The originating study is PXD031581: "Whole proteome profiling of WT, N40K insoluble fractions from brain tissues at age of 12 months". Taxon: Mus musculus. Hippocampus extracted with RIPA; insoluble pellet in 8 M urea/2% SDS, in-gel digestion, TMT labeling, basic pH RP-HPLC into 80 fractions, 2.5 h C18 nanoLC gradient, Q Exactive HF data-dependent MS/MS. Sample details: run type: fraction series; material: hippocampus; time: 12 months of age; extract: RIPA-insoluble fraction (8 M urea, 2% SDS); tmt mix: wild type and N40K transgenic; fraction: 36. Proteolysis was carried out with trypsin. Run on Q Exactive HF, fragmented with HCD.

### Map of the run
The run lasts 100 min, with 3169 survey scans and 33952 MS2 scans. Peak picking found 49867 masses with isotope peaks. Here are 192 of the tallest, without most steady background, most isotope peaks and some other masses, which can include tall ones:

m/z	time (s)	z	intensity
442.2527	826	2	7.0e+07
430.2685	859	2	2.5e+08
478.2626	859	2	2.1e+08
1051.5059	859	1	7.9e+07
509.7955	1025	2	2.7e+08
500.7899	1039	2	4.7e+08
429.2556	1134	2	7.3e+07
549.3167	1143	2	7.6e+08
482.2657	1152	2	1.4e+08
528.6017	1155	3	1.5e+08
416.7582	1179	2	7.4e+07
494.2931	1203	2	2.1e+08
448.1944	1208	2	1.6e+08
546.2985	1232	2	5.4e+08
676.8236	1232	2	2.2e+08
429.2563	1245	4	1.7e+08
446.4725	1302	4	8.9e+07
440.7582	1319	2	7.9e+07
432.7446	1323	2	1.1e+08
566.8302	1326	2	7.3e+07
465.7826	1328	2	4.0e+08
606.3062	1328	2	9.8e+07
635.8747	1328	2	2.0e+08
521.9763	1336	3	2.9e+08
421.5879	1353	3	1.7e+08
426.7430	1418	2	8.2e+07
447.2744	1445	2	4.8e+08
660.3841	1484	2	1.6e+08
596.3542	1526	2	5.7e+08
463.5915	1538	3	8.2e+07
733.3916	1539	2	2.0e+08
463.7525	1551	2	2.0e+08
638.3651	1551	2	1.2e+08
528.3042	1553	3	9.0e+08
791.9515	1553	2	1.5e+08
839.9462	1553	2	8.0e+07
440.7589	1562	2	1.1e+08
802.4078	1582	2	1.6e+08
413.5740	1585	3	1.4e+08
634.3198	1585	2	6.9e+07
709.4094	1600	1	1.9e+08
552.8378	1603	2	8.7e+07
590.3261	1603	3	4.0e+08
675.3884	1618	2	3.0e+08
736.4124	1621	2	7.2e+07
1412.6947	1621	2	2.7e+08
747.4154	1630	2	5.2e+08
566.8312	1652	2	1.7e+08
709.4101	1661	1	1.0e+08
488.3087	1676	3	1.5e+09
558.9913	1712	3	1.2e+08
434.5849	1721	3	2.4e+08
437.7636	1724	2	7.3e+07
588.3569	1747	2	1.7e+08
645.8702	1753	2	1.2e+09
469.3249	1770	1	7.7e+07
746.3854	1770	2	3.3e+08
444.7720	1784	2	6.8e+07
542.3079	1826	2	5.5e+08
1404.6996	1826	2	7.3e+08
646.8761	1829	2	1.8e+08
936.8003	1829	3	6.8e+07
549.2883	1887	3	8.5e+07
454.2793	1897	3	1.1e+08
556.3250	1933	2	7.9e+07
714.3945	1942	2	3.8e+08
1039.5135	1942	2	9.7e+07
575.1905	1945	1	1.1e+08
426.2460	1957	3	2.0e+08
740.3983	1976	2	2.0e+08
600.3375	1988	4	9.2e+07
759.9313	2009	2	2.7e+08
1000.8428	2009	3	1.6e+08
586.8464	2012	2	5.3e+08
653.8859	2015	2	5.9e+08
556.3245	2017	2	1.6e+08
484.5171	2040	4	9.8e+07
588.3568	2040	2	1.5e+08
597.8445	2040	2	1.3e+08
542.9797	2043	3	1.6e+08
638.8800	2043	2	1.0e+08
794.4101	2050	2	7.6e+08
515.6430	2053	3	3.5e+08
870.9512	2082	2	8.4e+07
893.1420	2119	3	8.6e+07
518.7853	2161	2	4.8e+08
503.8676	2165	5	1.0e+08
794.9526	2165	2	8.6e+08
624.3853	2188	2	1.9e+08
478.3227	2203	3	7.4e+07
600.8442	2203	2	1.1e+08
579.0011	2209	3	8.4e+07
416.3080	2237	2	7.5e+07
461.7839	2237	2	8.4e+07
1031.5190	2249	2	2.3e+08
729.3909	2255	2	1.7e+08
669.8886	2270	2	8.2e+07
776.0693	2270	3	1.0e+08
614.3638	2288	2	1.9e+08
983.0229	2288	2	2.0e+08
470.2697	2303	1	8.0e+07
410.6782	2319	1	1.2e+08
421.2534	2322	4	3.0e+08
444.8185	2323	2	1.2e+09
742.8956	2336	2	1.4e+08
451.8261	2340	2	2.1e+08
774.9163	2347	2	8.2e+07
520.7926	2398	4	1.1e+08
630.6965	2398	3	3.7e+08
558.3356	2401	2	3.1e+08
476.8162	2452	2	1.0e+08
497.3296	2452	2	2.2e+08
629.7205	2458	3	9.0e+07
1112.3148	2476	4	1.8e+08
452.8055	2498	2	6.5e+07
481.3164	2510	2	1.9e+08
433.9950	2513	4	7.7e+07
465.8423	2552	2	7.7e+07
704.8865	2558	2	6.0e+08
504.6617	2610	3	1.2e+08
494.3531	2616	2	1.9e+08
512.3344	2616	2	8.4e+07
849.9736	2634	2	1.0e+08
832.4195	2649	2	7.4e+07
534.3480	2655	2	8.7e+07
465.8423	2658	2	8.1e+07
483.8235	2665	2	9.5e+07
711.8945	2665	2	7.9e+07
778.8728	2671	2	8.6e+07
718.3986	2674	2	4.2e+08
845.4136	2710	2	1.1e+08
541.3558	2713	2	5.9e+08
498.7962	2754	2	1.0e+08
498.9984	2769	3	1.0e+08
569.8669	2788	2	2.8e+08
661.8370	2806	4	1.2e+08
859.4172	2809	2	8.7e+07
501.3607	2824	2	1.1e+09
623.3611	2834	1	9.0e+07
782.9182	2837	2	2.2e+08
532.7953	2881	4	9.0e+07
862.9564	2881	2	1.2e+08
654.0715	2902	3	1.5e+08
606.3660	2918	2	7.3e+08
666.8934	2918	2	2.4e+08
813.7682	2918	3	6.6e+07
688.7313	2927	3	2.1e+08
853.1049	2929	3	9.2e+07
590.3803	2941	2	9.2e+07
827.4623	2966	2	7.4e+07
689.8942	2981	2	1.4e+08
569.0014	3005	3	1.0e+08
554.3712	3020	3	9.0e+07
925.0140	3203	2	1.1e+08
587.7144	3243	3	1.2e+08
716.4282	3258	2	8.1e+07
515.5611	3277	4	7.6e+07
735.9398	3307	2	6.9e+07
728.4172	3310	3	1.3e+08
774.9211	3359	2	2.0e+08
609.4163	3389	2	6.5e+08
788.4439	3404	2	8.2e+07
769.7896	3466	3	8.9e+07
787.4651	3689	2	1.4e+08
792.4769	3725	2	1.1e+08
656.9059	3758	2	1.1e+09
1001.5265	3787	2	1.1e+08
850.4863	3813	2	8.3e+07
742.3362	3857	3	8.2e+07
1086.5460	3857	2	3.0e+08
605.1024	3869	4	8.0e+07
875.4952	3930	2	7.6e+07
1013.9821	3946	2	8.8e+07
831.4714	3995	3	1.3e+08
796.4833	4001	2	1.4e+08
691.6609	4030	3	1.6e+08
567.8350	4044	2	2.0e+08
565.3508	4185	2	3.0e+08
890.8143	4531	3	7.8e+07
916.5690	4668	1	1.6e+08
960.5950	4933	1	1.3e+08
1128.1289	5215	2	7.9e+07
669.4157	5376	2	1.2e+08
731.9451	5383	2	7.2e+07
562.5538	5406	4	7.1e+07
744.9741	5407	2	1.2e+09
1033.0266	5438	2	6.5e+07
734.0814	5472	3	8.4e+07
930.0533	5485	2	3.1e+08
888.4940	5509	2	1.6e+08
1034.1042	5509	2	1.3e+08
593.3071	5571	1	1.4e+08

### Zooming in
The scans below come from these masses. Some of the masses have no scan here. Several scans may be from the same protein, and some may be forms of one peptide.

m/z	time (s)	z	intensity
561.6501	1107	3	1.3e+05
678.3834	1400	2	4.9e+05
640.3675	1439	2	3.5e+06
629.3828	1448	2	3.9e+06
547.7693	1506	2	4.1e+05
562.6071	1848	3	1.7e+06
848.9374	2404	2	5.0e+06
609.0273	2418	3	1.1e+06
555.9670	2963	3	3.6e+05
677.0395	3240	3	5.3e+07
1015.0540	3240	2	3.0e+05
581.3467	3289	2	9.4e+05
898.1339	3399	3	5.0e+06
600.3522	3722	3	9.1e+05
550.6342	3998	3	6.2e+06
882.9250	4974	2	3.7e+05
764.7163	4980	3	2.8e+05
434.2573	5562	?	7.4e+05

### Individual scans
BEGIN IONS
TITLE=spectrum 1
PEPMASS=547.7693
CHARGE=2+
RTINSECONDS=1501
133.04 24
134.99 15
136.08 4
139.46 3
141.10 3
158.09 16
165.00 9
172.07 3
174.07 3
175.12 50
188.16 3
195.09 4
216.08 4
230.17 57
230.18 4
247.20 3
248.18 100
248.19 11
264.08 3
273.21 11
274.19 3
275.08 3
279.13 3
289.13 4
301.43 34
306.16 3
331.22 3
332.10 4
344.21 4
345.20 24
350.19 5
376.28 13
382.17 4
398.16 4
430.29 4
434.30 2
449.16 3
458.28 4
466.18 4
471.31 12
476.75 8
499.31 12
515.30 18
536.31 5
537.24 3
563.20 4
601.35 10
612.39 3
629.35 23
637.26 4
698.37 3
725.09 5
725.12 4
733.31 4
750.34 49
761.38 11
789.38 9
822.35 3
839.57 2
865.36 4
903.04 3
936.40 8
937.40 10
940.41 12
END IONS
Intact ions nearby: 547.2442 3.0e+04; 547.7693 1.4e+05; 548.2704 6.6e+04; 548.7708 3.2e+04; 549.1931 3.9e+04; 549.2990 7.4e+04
Ions assigned: 175.12 [y1 +R]; 306.16 [y2 +M]; 637.26 [y5 +GNC[Carbamidomethyl]]; 750.34 [y6 +L]; 345.20 [b1 +[TMT6plex]-D]; 458.28 [b2 +L]; 515.30 [b3 +G]; 629.35 [b4 +N]; 789.38 [b5 +C[Carbamidomethyl]]; 158.09 [y1-NH3]; 289.13 [y2-NH3]; 449.16 [y3-NH3]; 563.20 [y4-NH3]; 733.31 [y6-NH3]; 430.29 [a2]; 601.35 [a4]; 761.38 [a5]; 332.10 [int. GNC[Carbamidomethyl]]; 133.04 [immonium C(cam)]; 230.17 [intact tag]
Peptide call: [TMT6plex]-DLGNC[Carbamidomethyl]MR
Estimated confidence: secure

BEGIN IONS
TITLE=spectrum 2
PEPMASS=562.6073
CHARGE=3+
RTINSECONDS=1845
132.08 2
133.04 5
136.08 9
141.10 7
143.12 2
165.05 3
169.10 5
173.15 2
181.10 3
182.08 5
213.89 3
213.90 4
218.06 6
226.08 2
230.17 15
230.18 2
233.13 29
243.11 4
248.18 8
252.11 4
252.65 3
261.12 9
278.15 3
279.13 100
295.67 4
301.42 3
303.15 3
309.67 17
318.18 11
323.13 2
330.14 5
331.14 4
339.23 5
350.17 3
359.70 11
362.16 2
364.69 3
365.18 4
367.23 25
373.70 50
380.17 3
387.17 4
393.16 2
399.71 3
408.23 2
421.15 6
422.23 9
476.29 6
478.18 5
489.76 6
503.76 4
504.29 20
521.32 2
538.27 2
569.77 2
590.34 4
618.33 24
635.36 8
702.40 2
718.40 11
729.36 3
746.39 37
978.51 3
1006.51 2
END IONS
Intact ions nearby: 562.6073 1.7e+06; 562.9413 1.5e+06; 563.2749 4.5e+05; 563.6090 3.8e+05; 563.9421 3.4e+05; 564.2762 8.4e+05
Ions assigned: 182.08 [y1 +Y]; 279.13 [y2 +P]; 350.17 [y3 +A]; 367.23 [b1 +[TMT6plex]-H]; 504.29 [b2 +H]; 252.65 [b2(2+)]; 618.33 [b3 +N]; 309.67 [b3(2+)]; 746.39 [b4 +Q]; 373.70 [b4(2+)]; 422.23 [b5(2+) +P]; 1006.51 [b6 +Y]; 503.76 [b6(2+)]; 261.12 [y2-H2O]; 729.36 [b4-NH3]; 364.69 [b4-H2O(2+)]; 365.18 [b4-NH3(2+)]; 339.23 [a1]; 476.29 [a2]; 590.34 [a3]; 718.40 [a4]; 978.51 [a6]; 141.10 [int. AP-CO]; 169.10 [int. AP]; 218.06 [int. C[Carbamidomethyl]G]; 243.11 [int. NQ]; 252.11 [int. HN]; 331.14 [int. C[Carbamidomethyl]GI]; 380.17 [int. HNQ]; 421.15 [int. PYC[Carbamidomethyl]]; 478.18 [int. PYC[Carbamidomethyl]G]; 133.04 [immonium C(cam)]; 136.08 [immonium Y]; 230.17 [intact tag]
Peptide call: [TMT6plex]-HHNQPYC[Carbamidomethyl]GIAPY
Estimated confidence: secure

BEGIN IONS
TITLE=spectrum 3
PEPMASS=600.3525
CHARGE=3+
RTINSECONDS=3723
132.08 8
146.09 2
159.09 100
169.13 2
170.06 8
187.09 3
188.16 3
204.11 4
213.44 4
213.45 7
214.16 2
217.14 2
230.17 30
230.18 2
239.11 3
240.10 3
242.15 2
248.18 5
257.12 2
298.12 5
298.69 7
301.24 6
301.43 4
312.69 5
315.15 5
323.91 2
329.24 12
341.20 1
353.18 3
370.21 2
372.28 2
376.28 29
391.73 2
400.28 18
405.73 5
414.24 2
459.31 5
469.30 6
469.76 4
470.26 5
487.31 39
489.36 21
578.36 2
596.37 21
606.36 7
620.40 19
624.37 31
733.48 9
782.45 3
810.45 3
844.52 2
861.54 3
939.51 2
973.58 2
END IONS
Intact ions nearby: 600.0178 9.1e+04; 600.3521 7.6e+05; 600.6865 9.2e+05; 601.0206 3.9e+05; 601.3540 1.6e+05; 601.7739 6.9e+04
Ions assigned: 376.28 [y1 +K[TMT6plex]]; 489.36 [y2 +L]; 620.40 [y3 +M]; 733.48 [y4 +L]; 861.54 [y5 +Q]; 329.24 [b1 +[TMT6plex]-V]; 400.28 [b2 +A]; 487.31 [b3 +S]; 624.37 [b4 +H]; 312.69 [b4(2+)]; 810.45 [b5 +W]; 405.73 [b5(2+)]; 469.76 [b6(2+) +Q]; 844.52 [y5-NH3]; 469.30 [b3-H2O]; 606.36 [b4-H2O]; 301.24 [a1]; 372.28 [a2]; 459.31 [a3]; 596.37 [a4]; 782.45 [a5]; 214.16 [int. QL-CO]; 242.15 [int. QL]; 257.12 [int. QQ]; 315.15 [int. WQ]; 370.21 [int. QQL]; 159.09 [immonium W]; 230.17 [intact tag]; 470.26 [b6(2+) 13C]
Peptide call: [TMT6plex]-VASHWQQLMLK[TMT6plex]
Estimated confidence: secure

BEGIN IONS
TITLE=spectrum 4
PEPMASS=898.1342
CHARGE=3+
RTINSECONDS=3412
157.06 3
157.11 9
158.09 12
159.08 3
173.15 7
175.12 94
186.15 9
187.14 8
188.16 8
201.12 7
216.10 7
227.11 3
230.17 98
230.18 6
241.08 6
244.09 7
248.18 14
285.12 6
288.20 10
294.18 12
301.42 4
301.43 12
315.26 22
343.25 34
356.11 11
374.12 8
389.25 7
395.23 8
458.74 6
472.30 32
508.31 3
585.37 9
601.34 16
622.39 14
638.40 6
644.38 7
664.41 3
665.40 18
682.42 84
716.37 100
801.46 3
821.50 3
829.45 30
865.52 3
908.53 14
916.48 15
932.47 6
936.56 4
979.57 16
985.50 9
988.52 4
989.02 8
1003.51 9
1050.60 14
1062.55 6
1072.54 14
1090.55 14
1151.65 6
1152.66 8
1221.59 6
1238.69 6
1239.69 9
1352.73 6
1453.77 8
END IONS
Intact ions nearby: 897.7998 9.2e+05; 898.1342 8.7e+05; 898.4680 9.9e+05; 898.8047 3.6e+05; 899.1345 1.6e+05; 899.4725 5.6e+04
Ions assigned: 175.12 [y1 +R]; 288.20 [y2 +L]; 389.25 [y3 +T]; 585.37 [y5 +PV]; 682.42 [y6 +P]; 988.52 [y19(2+)]; 343.25 [b1 +[TMT6plex]-L]; 472.30 [b2 +E]; 601.34 [b3 +E]; 716.37 [b4 +D]; 829.45 [b5 +I]; 916.48 [b6 +S]; 1003.51 [b7 +S]; 1090.55 [b8 +S]; 1221.59 [b9 +M]; 157.11 [y1-H2O]; 158.09 [y1-NH3]; 664.41 [y6-H2O]; 665.40 [y6-NH3]; 821.50 [y7-NH3]; 908.53 [y8-NH3]; 979.57 [y9-NH3]; 1050.60 [y10-NH3]; 1151.65 [y11-NH3]; 1238.69 [y12-NH3]; 1352.73 [y13-NH3]; 1453.77 [y14-NH3]; 985.50 [b7-H2O]; 1072.54 [b8-H2O]; 315.26 [a1]; 801.46 [a5]; 1062.55 [a8]; 159.08 [int. AS]; 201.12 [int. IS]; 216.10 [int. TN]; 294.18 [int. PPV]; 356.11 [int. EED-H2O]; 374.12 [int. EED]; 395.23 [int. PPVT]; 508.31 [int. PPVTL]; 230.17 [intact tag]; 989.02 [y19(2+) 13C]; 1152.66 [y11-NH3 13C]; 1239.69 [y12-NH3 13C]
Peptide call: [TMT6plex]-LEEDISSSMTNSTAASRPPVTLR picked at isotope +1
Estimated confidence: probable

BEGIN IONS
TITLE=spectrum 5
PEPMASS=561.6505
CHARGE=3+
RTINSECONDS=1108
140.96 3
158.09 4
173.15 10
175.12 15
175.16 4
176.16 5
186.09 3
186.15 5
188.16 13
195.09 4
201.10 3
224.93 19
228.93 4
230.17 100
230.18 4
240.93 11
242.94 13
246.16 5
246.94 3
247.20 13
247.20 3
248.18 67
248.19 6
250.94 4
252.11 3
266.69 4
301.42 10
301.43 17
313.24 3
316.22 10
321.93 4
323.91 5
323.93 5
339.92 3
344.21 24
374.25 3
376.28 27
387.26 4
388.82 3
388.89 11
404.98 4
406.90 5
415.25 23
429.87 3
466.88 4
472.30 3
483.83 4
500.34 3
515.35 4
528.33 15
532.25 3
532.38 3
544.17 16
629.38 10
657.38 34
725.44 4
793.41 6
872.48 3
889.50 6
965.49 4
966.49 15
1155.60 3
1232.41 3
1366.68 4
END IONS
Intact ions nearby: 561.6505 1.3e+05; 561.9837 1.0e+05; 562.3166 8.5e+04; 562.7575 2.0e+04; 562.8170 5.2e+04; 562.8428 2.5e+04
Ions assigned: 376.28 [y1 +K[TMT6plex]]; 532.38 [y2 +R]; 266.69 [y2(2+)]; 889.50 [y6]; 1155.60 [y8 +EH]; 344.21 [b1 +[TMT6plex]-N]; 415.25 [b2 +A]; 528.33 [b3 +L]; 657.38 [b4 +E]; 515.35 [y2-NH3]; 872.48 [y6-NH3]; 316.22 [a1]; 387.26 [a2]; 500.34 [a3]; 629.38 [a4]; 252.11 [int. HGG]; 230.17 [intact tag]
Peptide call: [TMT6plex]-NALEHGGQDRK[TMT6plex]
Estimated confidence: secure

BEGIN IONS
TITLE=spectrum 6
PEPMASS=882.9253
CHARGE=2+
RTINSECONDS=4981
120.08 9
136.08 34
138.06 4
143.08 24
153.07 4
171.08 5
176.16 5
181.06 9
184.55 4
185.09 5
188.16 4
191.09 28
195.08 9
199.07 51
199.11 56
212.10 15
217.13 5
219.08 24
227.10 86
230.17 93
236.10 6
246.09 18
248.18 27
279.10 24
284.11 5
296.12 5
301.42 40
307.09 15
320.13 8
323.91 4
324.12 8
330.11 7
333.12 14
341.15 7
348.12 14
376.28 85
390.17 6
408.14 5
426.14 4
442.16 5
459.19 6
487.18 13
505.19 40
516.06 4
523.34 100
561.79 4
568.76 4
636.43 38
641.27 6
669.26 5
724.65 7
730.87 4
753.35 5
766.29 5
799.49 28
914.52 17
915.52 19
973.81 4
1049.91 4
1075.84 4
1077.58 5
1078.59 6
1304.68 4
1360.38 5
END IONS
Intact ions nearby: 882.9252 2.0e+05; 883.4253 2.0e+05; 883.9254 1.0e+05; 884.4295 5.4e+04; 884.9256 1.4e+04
Ions assigned: 376.28 [y1 +K[TMT6plex]]; 523.34 [y2 +F]; 636.43 [y3 +L]; 799.49 [y4 +Y]; 914.52 [y5 +D]; 1077.58 [y6 +Y]; 348.12 [b3 +[Acetyl]-SSM]; 199.07 [b2-H2O]; 330.11 [b3-H2O]; 320.13 [a3]; 333.12 [int. SMN]; 341.15 [int. NPE]; 390.17 [int. PEY]; 408.14 [int. EYD]; 442.16 [int. YDY]; 505.19 [int. PEYD]; 120.08 [immonium F]; 136.08 [immonium Y]; 230.17 [intact tag]; 915.52 [y5 13C]; 1078.59 [y6 13C]
Peptide call: [Acetyl]-SSMNPEYDYLFK[TMT6plex]
Estimated confidence: secure

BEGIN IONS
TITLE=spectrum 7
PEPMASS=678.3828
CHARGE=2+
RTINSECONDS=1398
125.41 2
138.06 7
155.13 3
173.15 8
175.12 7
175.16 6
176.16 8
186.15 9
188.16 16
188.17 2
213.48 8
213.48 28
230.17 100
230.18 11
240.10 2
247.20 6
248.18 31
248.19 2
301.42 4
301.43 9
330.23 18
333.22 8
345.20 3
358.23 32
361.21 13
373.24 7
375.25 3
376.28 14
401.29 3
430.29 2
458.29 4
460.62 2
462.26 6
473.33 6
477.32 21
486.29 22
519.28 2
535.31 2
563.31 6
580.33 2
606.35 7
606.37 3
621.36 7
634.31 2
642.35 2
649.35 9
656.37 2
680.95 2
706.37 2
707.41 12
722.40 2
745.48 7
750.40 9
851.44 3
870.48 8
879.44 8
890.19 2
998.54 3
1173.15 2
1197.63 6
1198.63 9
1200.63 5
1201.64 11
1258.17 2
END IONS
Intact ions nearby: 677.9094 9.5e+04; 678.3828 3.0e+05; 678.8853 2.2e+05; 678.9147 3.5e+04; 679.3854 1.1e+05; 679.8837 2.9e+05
Ions assigned: 376.28 [y1 +K[TMT6plex]]; 477.32 [y2 +T]; 606.37 [y3 +E]; 707.41 [y4 +T]; 870.48 [y5 +Y]; 998.54 [y6 +Q]; 358.23 [b1 +[TMT6plex]-Q]; 486.29 [b2 +Q]; 649.35 [b3 +Y]; 750.40 [b4 +T]; 879.44 [b5 +E]; 330.23 [a1]; 458.29 [a2]; 621.36 [a3]; 722.40 [a4]; 851.44 [a5]; 230.17 [intact tag]
Peptide call: [TMT6plex]-QQYTETK[TMT6plex]
Estimated confidence: secure

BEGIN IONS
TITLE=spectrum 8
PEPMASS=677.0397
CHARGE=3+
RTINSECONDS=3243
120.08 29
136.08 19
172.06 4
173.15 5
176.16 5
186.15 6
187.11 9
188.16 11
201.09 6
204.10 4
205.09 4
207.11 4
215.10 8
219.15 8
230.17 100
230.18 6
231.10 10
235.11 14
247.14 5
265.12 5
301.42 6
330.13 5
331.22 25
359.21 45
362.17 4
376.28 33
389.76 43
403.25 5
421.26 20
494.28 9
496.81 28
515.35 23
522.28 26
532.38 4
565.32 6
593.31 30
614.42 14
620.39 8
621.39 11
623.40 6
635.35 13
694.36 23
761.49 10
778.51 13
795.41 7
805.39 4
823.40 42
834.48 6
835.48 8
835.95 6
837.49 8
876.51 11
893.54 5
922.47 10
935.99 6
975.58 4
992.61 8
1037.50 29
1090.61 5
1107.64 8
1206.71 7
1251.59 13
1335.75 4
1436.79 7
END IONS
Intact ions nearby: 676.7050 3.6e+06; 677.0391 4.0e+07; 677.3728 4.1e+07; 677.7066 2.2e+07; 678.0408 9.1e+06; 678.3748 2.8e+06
Ions assigned: 376.28 [y1 +K[TMT6plex]]; 532.38 [y2 +R]; 778.51 [y4 +FV]; 389.76 [y4(2+)]; 893.54 [y5 +D]; 992.61 [y6 +V]; 496.81 [y6(2+)]; 1107.64 [y7 +D]; 1206.71 [y8 +V]; 1335.75 [y9 +E]; 1436.79 [y10 +T]; 835.95 [y12(2+) +YA]; 359.21 [b1 +[TMT6plex]-E]; 522.28 [b2 +Y]; 593.31 [b3 +A]; 694.36 [b4 +T]; 823.40 [b5 +E]; 922.47 [b6 +V]; 1037.50 [b7 +D]; 1251.59 [b9 +VD]; 515.35 [y2-NH3]; 614.42 [y3-NH3]; 761.49 [y4-NH3]; 876.51 [y5-NH3]; 975.58 [y6-NH3]; 1090.61 [y7-NH3]; 805.39 [b5-H2O]; 331.22 [a1]; 494.28 [a2]; 565.32 [a3]; 795.41 [a5]; 187.11 [int. VD-CO]; 207.11 [int. YA-CO]; 215.10 [int. VD]; 219.15 [int. FV-CO]; 231.10 [int. TE]; 235.11 [int. YA]; 247.14 [int. FV]; 330.13 [int. DVD]; 362.17 [int. VDF]; 403.25 [int. FVR]; 120.08 [immonium F]; 136.08 [immonium Y]; 230.17 [intact tag]
Peptide call: [TMT6plex]-EYATEVDVDFVRK[TMT6plex]
Estimated confidence: secure

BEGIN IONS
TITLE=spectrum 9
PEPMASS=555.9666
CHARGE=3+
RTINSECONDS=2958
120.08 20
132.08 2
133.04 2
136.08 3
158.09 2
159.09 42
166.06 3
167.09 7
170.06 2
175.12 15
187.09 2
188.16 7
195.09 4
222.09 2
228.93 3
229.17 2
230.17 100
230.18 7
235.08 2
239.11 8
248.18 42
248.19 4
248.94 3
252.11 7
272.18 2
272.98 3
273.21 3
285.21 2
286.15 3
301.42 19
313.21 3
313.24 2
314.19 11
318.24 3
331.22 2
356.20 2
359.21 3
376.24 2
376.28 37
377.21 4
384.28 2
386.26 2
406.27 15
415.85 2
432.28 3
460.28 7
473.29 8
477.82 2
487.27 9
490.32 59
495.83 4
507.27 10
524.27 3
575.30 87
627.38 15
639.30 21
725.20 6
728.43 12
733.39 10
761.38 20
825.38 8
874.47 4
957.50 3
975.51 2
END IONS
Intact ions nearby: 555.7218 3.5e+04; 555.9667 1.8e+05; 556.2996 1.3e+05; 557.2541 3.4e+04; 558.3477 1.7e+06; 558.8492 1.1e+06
Ions assigned: 376.28 [y1 +K[TMT6plex]]; 490.32 [y2 +N]; 627.38 [y3 +H]; 314.19 [y3(2+)]; 728.43 [y4 +T]; 377.21 [b1 +[TMT6plex]-M[Oxidation]]; 524.27 [b2 +F]; 639.30 [b3 +D]; 825.38 [b4 +W]; 473.29 [y2-NH3]; 356.20 [y4-NH3(2+)]; 460.28 [b2-CH4SO]; 575.30 [b3-CH4SO]; 761.38 [b4-CH4SO]; 874.47 [b5-CH4SO]; 975.51 [b6-CH4SO]; 120.08 [immonium F]; 159.09 [immonium W]; 230.17 [intact tag]
Peptide call: [TMT6plex]-M[Oxidation]FDWITHNK[TMT6plex]
Estimated confidence: secure

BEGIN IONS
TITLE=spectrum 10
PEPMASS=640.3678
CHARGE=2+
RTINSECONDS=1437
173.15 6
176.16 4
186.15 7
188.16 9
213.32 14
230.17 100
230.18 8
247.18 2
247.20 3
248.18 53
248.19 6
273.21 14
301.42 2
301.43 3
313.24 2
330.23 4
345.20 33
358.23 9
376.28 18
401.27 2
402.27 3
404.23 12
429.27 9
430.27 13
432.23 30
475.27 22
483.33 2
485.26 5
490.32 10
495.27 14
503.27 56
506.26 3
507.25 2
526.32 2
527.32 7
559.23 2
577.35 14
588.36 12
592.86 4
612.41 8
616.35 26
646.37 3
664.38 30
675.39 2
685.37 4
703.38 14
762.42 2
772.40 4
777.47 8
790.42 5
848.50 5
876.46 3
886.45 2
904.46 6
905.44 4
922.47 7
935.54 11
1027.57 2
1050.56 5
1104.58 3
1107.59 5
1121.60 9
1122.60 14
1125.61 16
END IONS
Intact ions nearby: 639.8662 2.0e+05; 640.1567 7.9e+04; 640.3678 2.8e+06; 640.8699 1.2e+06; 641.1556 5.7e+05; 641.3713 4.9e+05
Ions assigned: 376.28 [y1 +K[TMT6plex]]; 490.32 [y2 +N]; 577.35 [y3 +S]; 664.38 [y4 +S]; 777.47 [y5 +I]; 848.50 [y6 +A]; 935.54 [y7 +S]; 345.20 [b1 +[TMT6plex]-D]; 432.23 [b2 +S]; 503.27 [b3 +A]; 616.35 [b4 +I]; 703.38 [b5 +S]; 790.42 [b6 +S]; 904.46 [b7 +N]; 646.37 [y4-H2O]; 485.26 [b3-H2O]; 685.37 [b5-H2O]; 772.40 [b6-H2O]; 886.45 [b7-H2O]; 404.23 [a2]; 475.27 [a3]; 588.36 [a4]; 675.39 [a5]; 762.42 [a6]; 876.46 [a7]; 230.17 [intact tag]
Peptide call: [TMT6plex]-DSAISSNK[TMT6plex]
Estimated confidence: secure

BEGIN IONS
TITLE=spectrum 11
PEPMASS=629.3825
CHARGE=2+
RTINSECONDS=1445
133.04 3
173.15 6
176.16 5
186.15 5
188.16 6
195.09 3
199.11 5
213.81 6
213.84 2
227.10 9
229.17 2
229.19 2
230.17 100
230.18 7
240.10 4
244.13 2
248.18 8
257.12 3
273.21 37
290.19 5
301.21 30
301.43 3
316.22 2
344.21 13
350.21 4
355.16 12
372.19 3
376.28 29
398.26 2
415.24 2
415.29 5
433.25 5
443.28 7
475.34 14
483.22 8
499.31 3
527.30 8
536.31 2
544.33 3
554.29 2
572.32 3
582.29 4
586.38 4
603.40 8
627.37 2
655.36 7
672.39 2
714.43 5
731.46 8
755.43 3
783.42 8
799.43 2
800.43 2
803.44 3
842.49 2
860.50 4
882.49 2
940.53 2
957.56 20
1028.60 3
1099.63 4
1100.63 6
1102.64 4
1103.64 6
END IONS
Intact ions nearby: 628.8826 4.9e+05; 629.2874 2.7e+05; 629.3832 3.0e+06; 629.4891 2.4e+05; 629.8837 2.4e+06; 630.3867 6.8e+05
Ions assigned: 376.28 [y1 +K[TMT6plex]]; 475.34 [y2 +V]; 603.40 [y3 +Q]; 731.46 [y4 +Q]; 860.50 [y5 +E]; 957.56 [y6 +P]; 301.21 [b1 +[TMT6plex]-A]; 398.26 [b2 +P]; 527.30 [b3 +E]; 655.36 [b4 +Q]; 783.42 [b5 +Q]; 882.49 [b6 +V]; 586.38 [y3-NH3]; 714.43 [y4-NH3]; 842.49 [y5-H2O]; 940.53 [y6-NH3]; 273.21 [a1]; 499.31 [a3]; 627.37 [a4]; 755.43 [a5]; 355.16 [int. PEQ]; 483.22 [int. PEQQ]; 582.29 [int. PEQQV]; 230.17 [intact tag]
Peptide call: [TMT6plex]-APEQQVK[TMT6plex]
Estimated confidence: secure

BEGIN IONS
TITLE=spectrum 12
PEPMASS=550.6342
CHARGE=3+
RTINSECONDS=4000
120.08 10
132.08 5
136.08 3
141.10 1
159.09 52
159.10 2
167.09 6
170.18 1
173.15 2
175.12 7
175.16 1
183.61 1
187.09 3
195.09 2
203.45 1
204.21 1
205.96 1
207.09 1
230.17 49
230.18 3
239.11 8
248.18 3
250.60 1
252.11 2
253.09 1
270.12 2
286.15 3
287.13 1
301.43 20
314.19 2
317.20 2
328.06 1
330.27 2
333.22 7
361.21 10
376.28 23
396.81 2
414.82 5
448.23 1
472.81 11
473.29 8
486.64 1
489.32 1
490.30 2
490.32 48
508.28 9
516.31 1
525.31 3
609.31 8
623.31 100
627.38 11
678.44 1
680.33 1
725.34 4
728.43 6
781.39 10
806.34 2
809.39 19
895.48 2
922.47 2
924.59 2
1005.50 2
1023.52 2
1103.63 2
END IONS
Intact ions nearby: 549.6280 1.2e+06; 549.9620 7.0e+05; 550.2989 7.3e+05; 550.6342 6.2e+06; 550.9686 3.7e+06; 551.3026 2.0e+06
Compared with scan 9, this peptide measures about 16.00 Da lighter. The peaks in common include that scan's y1, y2, y3, y3(2+) and y4. Moved by the same mass: that scan's b1 to 361.21, b2 to 508.28, b3 to 623.31, b4 to 809.39.
Ions assigned: 376.28 [y1 +K[TMT6plex]]; 490.32 [y2 +N]; 627.38 [y3 +H]; 314.19 [y3(2+)]; 728.43 [y4 +T]; 361.21 [b1 +[TMT6plex]-M]; 508.28 [b2 +F]; 623.31 [b3 +D]; 809.39 [b4 +W]; 922.47 [b5 +I]; 1023.52 [b6 +T]; 473.29 [y2-NH3]; 1005.50 [b6-H2O]; 333.22 [a1]; 781.39 [a4]; 239.11 [int. TH]; 252.11 [int. HN]; 120.08 [immonium F]; 159.09 [immonium W]; 230.17 [intact tag]
Peptide call: [TMT6plex]-MFDWITHNK[TMT6plex]
Estimated confidence: secure

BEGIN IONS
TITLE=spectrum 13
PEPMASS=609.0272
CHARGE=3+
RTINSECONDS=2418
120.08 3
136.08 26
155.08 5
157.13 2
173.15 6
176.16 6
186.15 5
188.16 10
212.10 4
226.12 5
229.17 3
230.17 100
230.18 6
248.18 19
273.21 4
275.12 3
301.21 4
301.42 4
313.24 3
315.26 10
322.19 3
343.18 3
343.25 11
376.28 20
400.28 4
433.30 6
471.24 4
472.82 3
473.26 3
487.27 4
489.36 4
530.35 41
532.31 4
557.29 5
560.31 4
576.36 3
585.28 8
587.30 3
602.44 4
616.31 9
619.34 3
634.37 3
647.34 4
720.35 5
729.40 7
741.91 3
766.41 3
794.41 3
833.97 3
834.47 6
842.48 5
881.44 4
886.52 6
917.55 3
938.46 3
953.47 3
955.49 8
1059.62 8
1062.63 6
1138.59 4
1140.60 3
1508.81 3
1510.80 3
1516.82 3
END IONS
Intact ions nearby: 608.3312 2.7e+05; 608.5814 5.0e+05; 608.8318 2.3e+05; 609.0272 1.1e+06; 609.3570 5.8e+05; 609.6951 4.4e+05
Ions assigned: 376.28 [y1 +K[TMT6plex]]; 433.30 [y2 +G]; 530.35 [y3 +P]; 472.82 [y5(2+) +GK[TMT6plex]]; 741.91 [y10(2+)]; 343.25 [b1 +[TMT6plex]-L]; 400.28 [b2 +G]; 560.31 [b3 +C[Carbamidomethyl]]; 647.34 [b4 +S]; 794.41 [b5 +F]; 881.44 [b6 +S]; 938.46 [b7 +G]; 315.26 [a1]; 532.31 [a3]; 619.34 [a4]; 766.41 [a5]; 120.08 [immonium F]; 230.17 [intact tag]
Peptide call: [TMT6plex]-LGC[Carbamidomethyl]SFSGK[TMT6plex]PGK[TMT6plex]
Estimated confidence: secure

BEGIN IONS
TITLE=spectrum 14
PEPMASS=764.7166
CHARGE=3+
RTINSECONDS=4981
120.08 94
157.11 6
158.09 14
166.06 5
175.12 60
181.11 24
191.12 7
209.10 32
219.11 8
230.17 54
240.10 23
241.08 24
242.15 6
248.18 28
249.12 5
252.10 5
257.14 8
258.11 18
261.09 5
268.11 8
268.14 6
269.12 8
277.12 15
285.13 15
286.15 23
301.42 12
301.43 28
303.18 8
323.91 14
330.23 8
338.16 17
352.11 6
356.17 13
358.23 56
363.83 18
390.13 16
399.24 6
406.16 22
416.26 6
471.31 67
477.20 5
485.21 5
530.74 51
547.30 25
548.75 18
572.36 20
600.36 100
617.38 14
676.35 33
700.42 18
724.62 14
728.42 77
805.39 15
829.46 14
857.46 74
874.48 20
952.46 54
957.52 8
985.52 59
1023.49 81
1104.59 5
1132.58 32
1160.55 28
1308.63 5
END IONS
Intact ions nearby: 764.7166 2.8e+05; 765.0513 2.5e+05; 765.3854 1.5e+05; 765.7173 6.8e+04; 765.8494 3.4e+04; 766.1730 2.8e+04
Ions assigned: 175.12 [y1 +R]; 303.18 [y2 +Q]; 416.26 [y3 +I]; 547.30 [y4 +M]; 676.35 [y5 +E]; 805.39 [y6 +E]; 952.46 [y7 +F]; 1023.49 [y8 +A]; 1160.55 [y9 +H]; 358.23 [b1 +[TMT6plex]-Q]; 471.31 [b2 +L]; 600.36 [b3 +E]; 728.42 [b4 +Q]; 857.46 [b5 +E]; 985.52 [b6 +Q]; 1132.58 [b7 +F]; 157.11 [y1-H2O]; 158.09 [y1-NH3]; 286.15 [y2-NH3]; 399.24 [y3-NH3]; 330.23 [a1]; 572.36 [a3]; 700.42 [a4]; 829.46 [a5]; 957.52 [a6]; 1104.59 [a7]; 181.11 [int. HA-CO]; 191.12 [int. AF-CO]; 209.10 [int. HA]; 219.11 [int. AF]; 240.10 [int. EQ-H2O]; 242.15 [int. IQ]; 249.12 [int. FE-CO]; 257.14 [int. FH-CO]; 258.11 [int. EQ]; 261.09 [int. EM]; 277.12 [int. FE]; 285.13 [int. FH]; 356.17 [int. FHA]; 390.13 [int. EEM]; 406.16 [int. FEE]; 477.20 [int. AFEE]; 485.21 [int. HAFE]; 120.08 [immonium F]; 230.17 [intact tag]
Peptide call: [TMT6plex]-QLEQEQFHAFEEMIQR
Estimated confidence: secure

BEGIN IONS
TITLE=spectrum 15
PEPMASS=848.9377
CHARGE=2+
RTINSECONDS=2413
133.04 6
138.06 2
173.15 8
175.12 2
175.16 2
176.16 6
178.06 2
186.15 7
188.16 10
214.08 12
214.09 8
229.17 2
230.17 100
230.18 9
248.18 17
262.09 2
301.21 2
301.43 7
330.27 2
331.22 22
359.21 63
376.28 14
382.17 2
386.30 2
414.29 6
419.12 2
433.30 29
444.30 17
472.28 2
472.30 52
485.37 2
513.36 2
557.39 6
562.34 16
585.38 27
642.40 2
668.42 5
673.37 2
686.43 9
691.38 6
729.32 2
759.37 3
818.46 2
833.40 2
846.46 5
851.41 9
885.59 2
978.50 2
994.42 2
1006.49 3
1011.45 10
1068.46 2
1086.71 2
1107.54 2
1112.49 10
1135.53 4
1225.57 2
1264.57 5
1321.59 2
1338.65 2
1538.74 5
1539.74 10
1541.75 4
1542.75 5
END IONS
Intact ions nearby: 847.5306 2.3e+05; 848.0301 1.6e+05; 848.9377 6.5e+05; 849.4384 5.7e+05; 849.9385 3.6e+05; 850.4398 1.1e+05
Ions assigned: 376.28 [y1 +K[TMT6plex]]; 433.30 [y2 +G]; 562.34 [y3 +E]; 691.38 [y4 +E]; 851.41 [y5 +C[Carbamidomethyl]]; 1011.45 [y6 +C[Carbamidomethyl]]; 1112.49 [y7 +T]; 1225.57 [y8 +L]; 1338.65 [y9 +L]; 359.21 [b1 +[TMT6plex]-E]; 472.30 [b2 +L]; 585.38 [b3 +L]; 686.43 [b4 +T]; 846.46 [b5 +C[Carbamidomethyl]]; 1006.49 [b6 +C[Carbamidomethyl]]; 1135.53 [b7 +E]; 1264.57 [b8 +E]; 1321.59 [b9 +G]; 673.37 [y4-H2O]; 833.40 [y5-H2O]; 994.42 [y6-NH3]; 668.42 [b4-H2O]; 331.22 [a1]; 444.30 [a2]; 557.39 [a3]; 818.46 [a5]; 978.50 [a6]; 1107.54 [a7]; 262.09 [int. TC[Carbamidomethyl]]; 419.12 [int. C[Carbamidomethyl]EE]; 133.04 [immonium C(cam)]; 230.17 [intact tag]
Peptide call: [TMT6plex]-ELLTC[Carbamidomethyl]C[Carbamidomethyl]EEGK[TMT6plex]
Estimated confidence: secure

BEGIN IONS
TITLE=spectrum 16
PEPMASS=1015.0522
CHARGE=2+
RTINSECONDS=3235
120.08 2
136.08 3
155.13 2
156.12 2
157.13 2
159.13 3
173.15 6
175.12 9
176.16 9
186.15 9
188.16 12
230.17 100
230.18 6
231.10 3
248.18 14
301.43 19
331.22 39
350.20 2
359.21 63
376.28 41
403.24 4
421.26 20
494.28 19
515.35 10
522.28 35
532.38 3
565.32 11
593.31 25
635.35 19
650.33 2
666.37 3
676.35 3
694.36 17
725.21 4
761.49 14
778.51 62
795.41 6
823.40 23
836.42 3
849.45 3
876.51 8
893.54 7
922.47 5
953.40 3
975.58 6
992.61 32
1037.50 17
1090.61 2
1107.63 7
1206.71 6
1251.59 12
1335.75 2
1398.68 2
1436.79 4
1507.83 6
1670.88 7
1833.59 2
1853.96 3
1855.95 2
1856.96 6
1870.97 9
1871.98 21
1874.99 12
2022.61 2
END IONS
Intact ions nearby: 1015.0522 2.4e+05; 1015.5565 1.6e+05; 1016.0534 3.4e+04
The same neutral mass as scan 8, at another charge and at about the same time. Shared peaks include scan 8's y2, y4, y5, y6, y7, y8, y9 and y10.
Ions assigned: 376.28 [y1 +K[TMT6plex]]; 532.38 [y2 +R]; 778.51 [y4 +FV]; 893.54 [y5 +D]; 992.61 [y6 +V]; 1107.63 [y7 +D]; 1206.71 [y8 +V]; 1335.75 [y9 +E]; 1436.79 [y10 +T]; 1507.83 [y11 +A]; 1670.88 [y12 +Y]; 359.21 [b1 +[TMT6plex]-E]; 522.28 [b2 +Y]; 593.31 [b3 +A]; 694.36 [b4 +T]; 823.40 [b5 +E]; 922.47 [b6 +V]; 1037.50 [b7 +D]; 1251.59 [b9 +VD]; 515.35 [y2-NH3]; 761.49 [y4-NH3]; 876.51 [y5-NH3]; 975.58 [y6-NH3]; 1090.61 [y7-NH3]; 676.35 [b4-H2O]; 331.22 [a1]; 494.28 [a2]; 565.32 [a3]; 666.37 [a4]; 795.41 [a5]; 231.10 [int. TE]; 403.24 [int. FVR]; 120.08 [immonium F]; 136.08 [immonium Y]; 230.17 [intact tag]
Peptide call: [TMT6plex]-EYATEVDVDFVRK[TMT6plex]
Estimated confidence: secure

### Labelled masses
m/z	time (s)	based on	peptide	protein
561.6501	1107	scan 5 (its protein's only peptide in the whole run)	[TMT6plex]-NALEHGGQDRK[TMT6plex]	Ppp6r2 (rests on one peptide)
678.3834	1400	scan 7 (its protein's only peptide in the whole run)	[TMT6plex]-QQYTETK[TMT6plex]	Stam2 (rests on one peptide)
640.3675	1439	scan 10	[TMT6plex]-DSAISSNK[TMT6plex]	Trio
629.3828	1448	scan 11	[TMT6plex]-APEQQVK[TMT6plex]	Trio
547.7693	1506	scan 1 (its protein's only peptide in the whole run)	[TMT6plex]-DLGNC[Carbamidomethyl]MR	Cabp1 (rests on one peptide)
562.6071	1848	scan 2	[TMT6plex]-HHNQPYC[Carbamidomethyl]GIAPY	Snrnp70
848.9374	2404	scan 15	[TMT6plex]-ELLTC[Carbamidomethyl]C[Carbamidomethyl]EEGK[TMT6plex]	Trio (or a close relative)
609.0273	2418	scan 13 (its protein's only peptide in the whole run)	[TMT6plex]-LGC[Carbamidomethyl]SFSGK[TMT6plex]PGK[TMT6plex]	Caly (rests on one peptide)
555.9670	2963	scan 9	[TMT6plex]-M[Oxidation]FDWITHNK[TMT6plex]	Trio
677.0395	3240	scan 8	[TMT6plex]-EYATEVDVDFVRK[TMT6plex]	Ap1b1 (or a close relative)
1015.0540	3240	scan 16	[TMT6plex]-EYATEVDVDFVRK[TMT6plex]	Ap1b1 (or a close relative)
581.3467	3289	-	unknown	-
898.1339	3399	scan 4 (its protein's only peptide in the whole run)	[TMT6plex]-LEEDISSSMTNSTAASRPPVTLR picked at isotope +1	Pcbp2 (rests on one peptide)
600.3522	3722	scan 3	[TMT6plex]-VASHWQQLMLK[TMT6plex]	Trio
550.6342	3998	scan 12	[TMT6plex]-MFDWITHNK[TMT6plex]	Trio
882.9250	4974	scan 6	[Acetyl]-SSMNPEYDYLFK[TMT6plex]	Rab1a
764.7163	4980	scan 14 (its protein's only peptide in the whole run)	[TMT6plex]-QLEQEQFHAFEEMIQR	Stambp (rests on one peptide)
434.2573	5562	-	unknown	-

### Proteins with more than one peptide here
- Scans 3, 9, 10, 11, 12 and 15: 5 peptides of Triple functional domain protein (Trio, Q0KL02). These scans cover residues 352-360, 740-747, 992-1002, 1104-1110 and 1438-1447 of its 3102 residues. 1 of the peptides could also come from a close relative.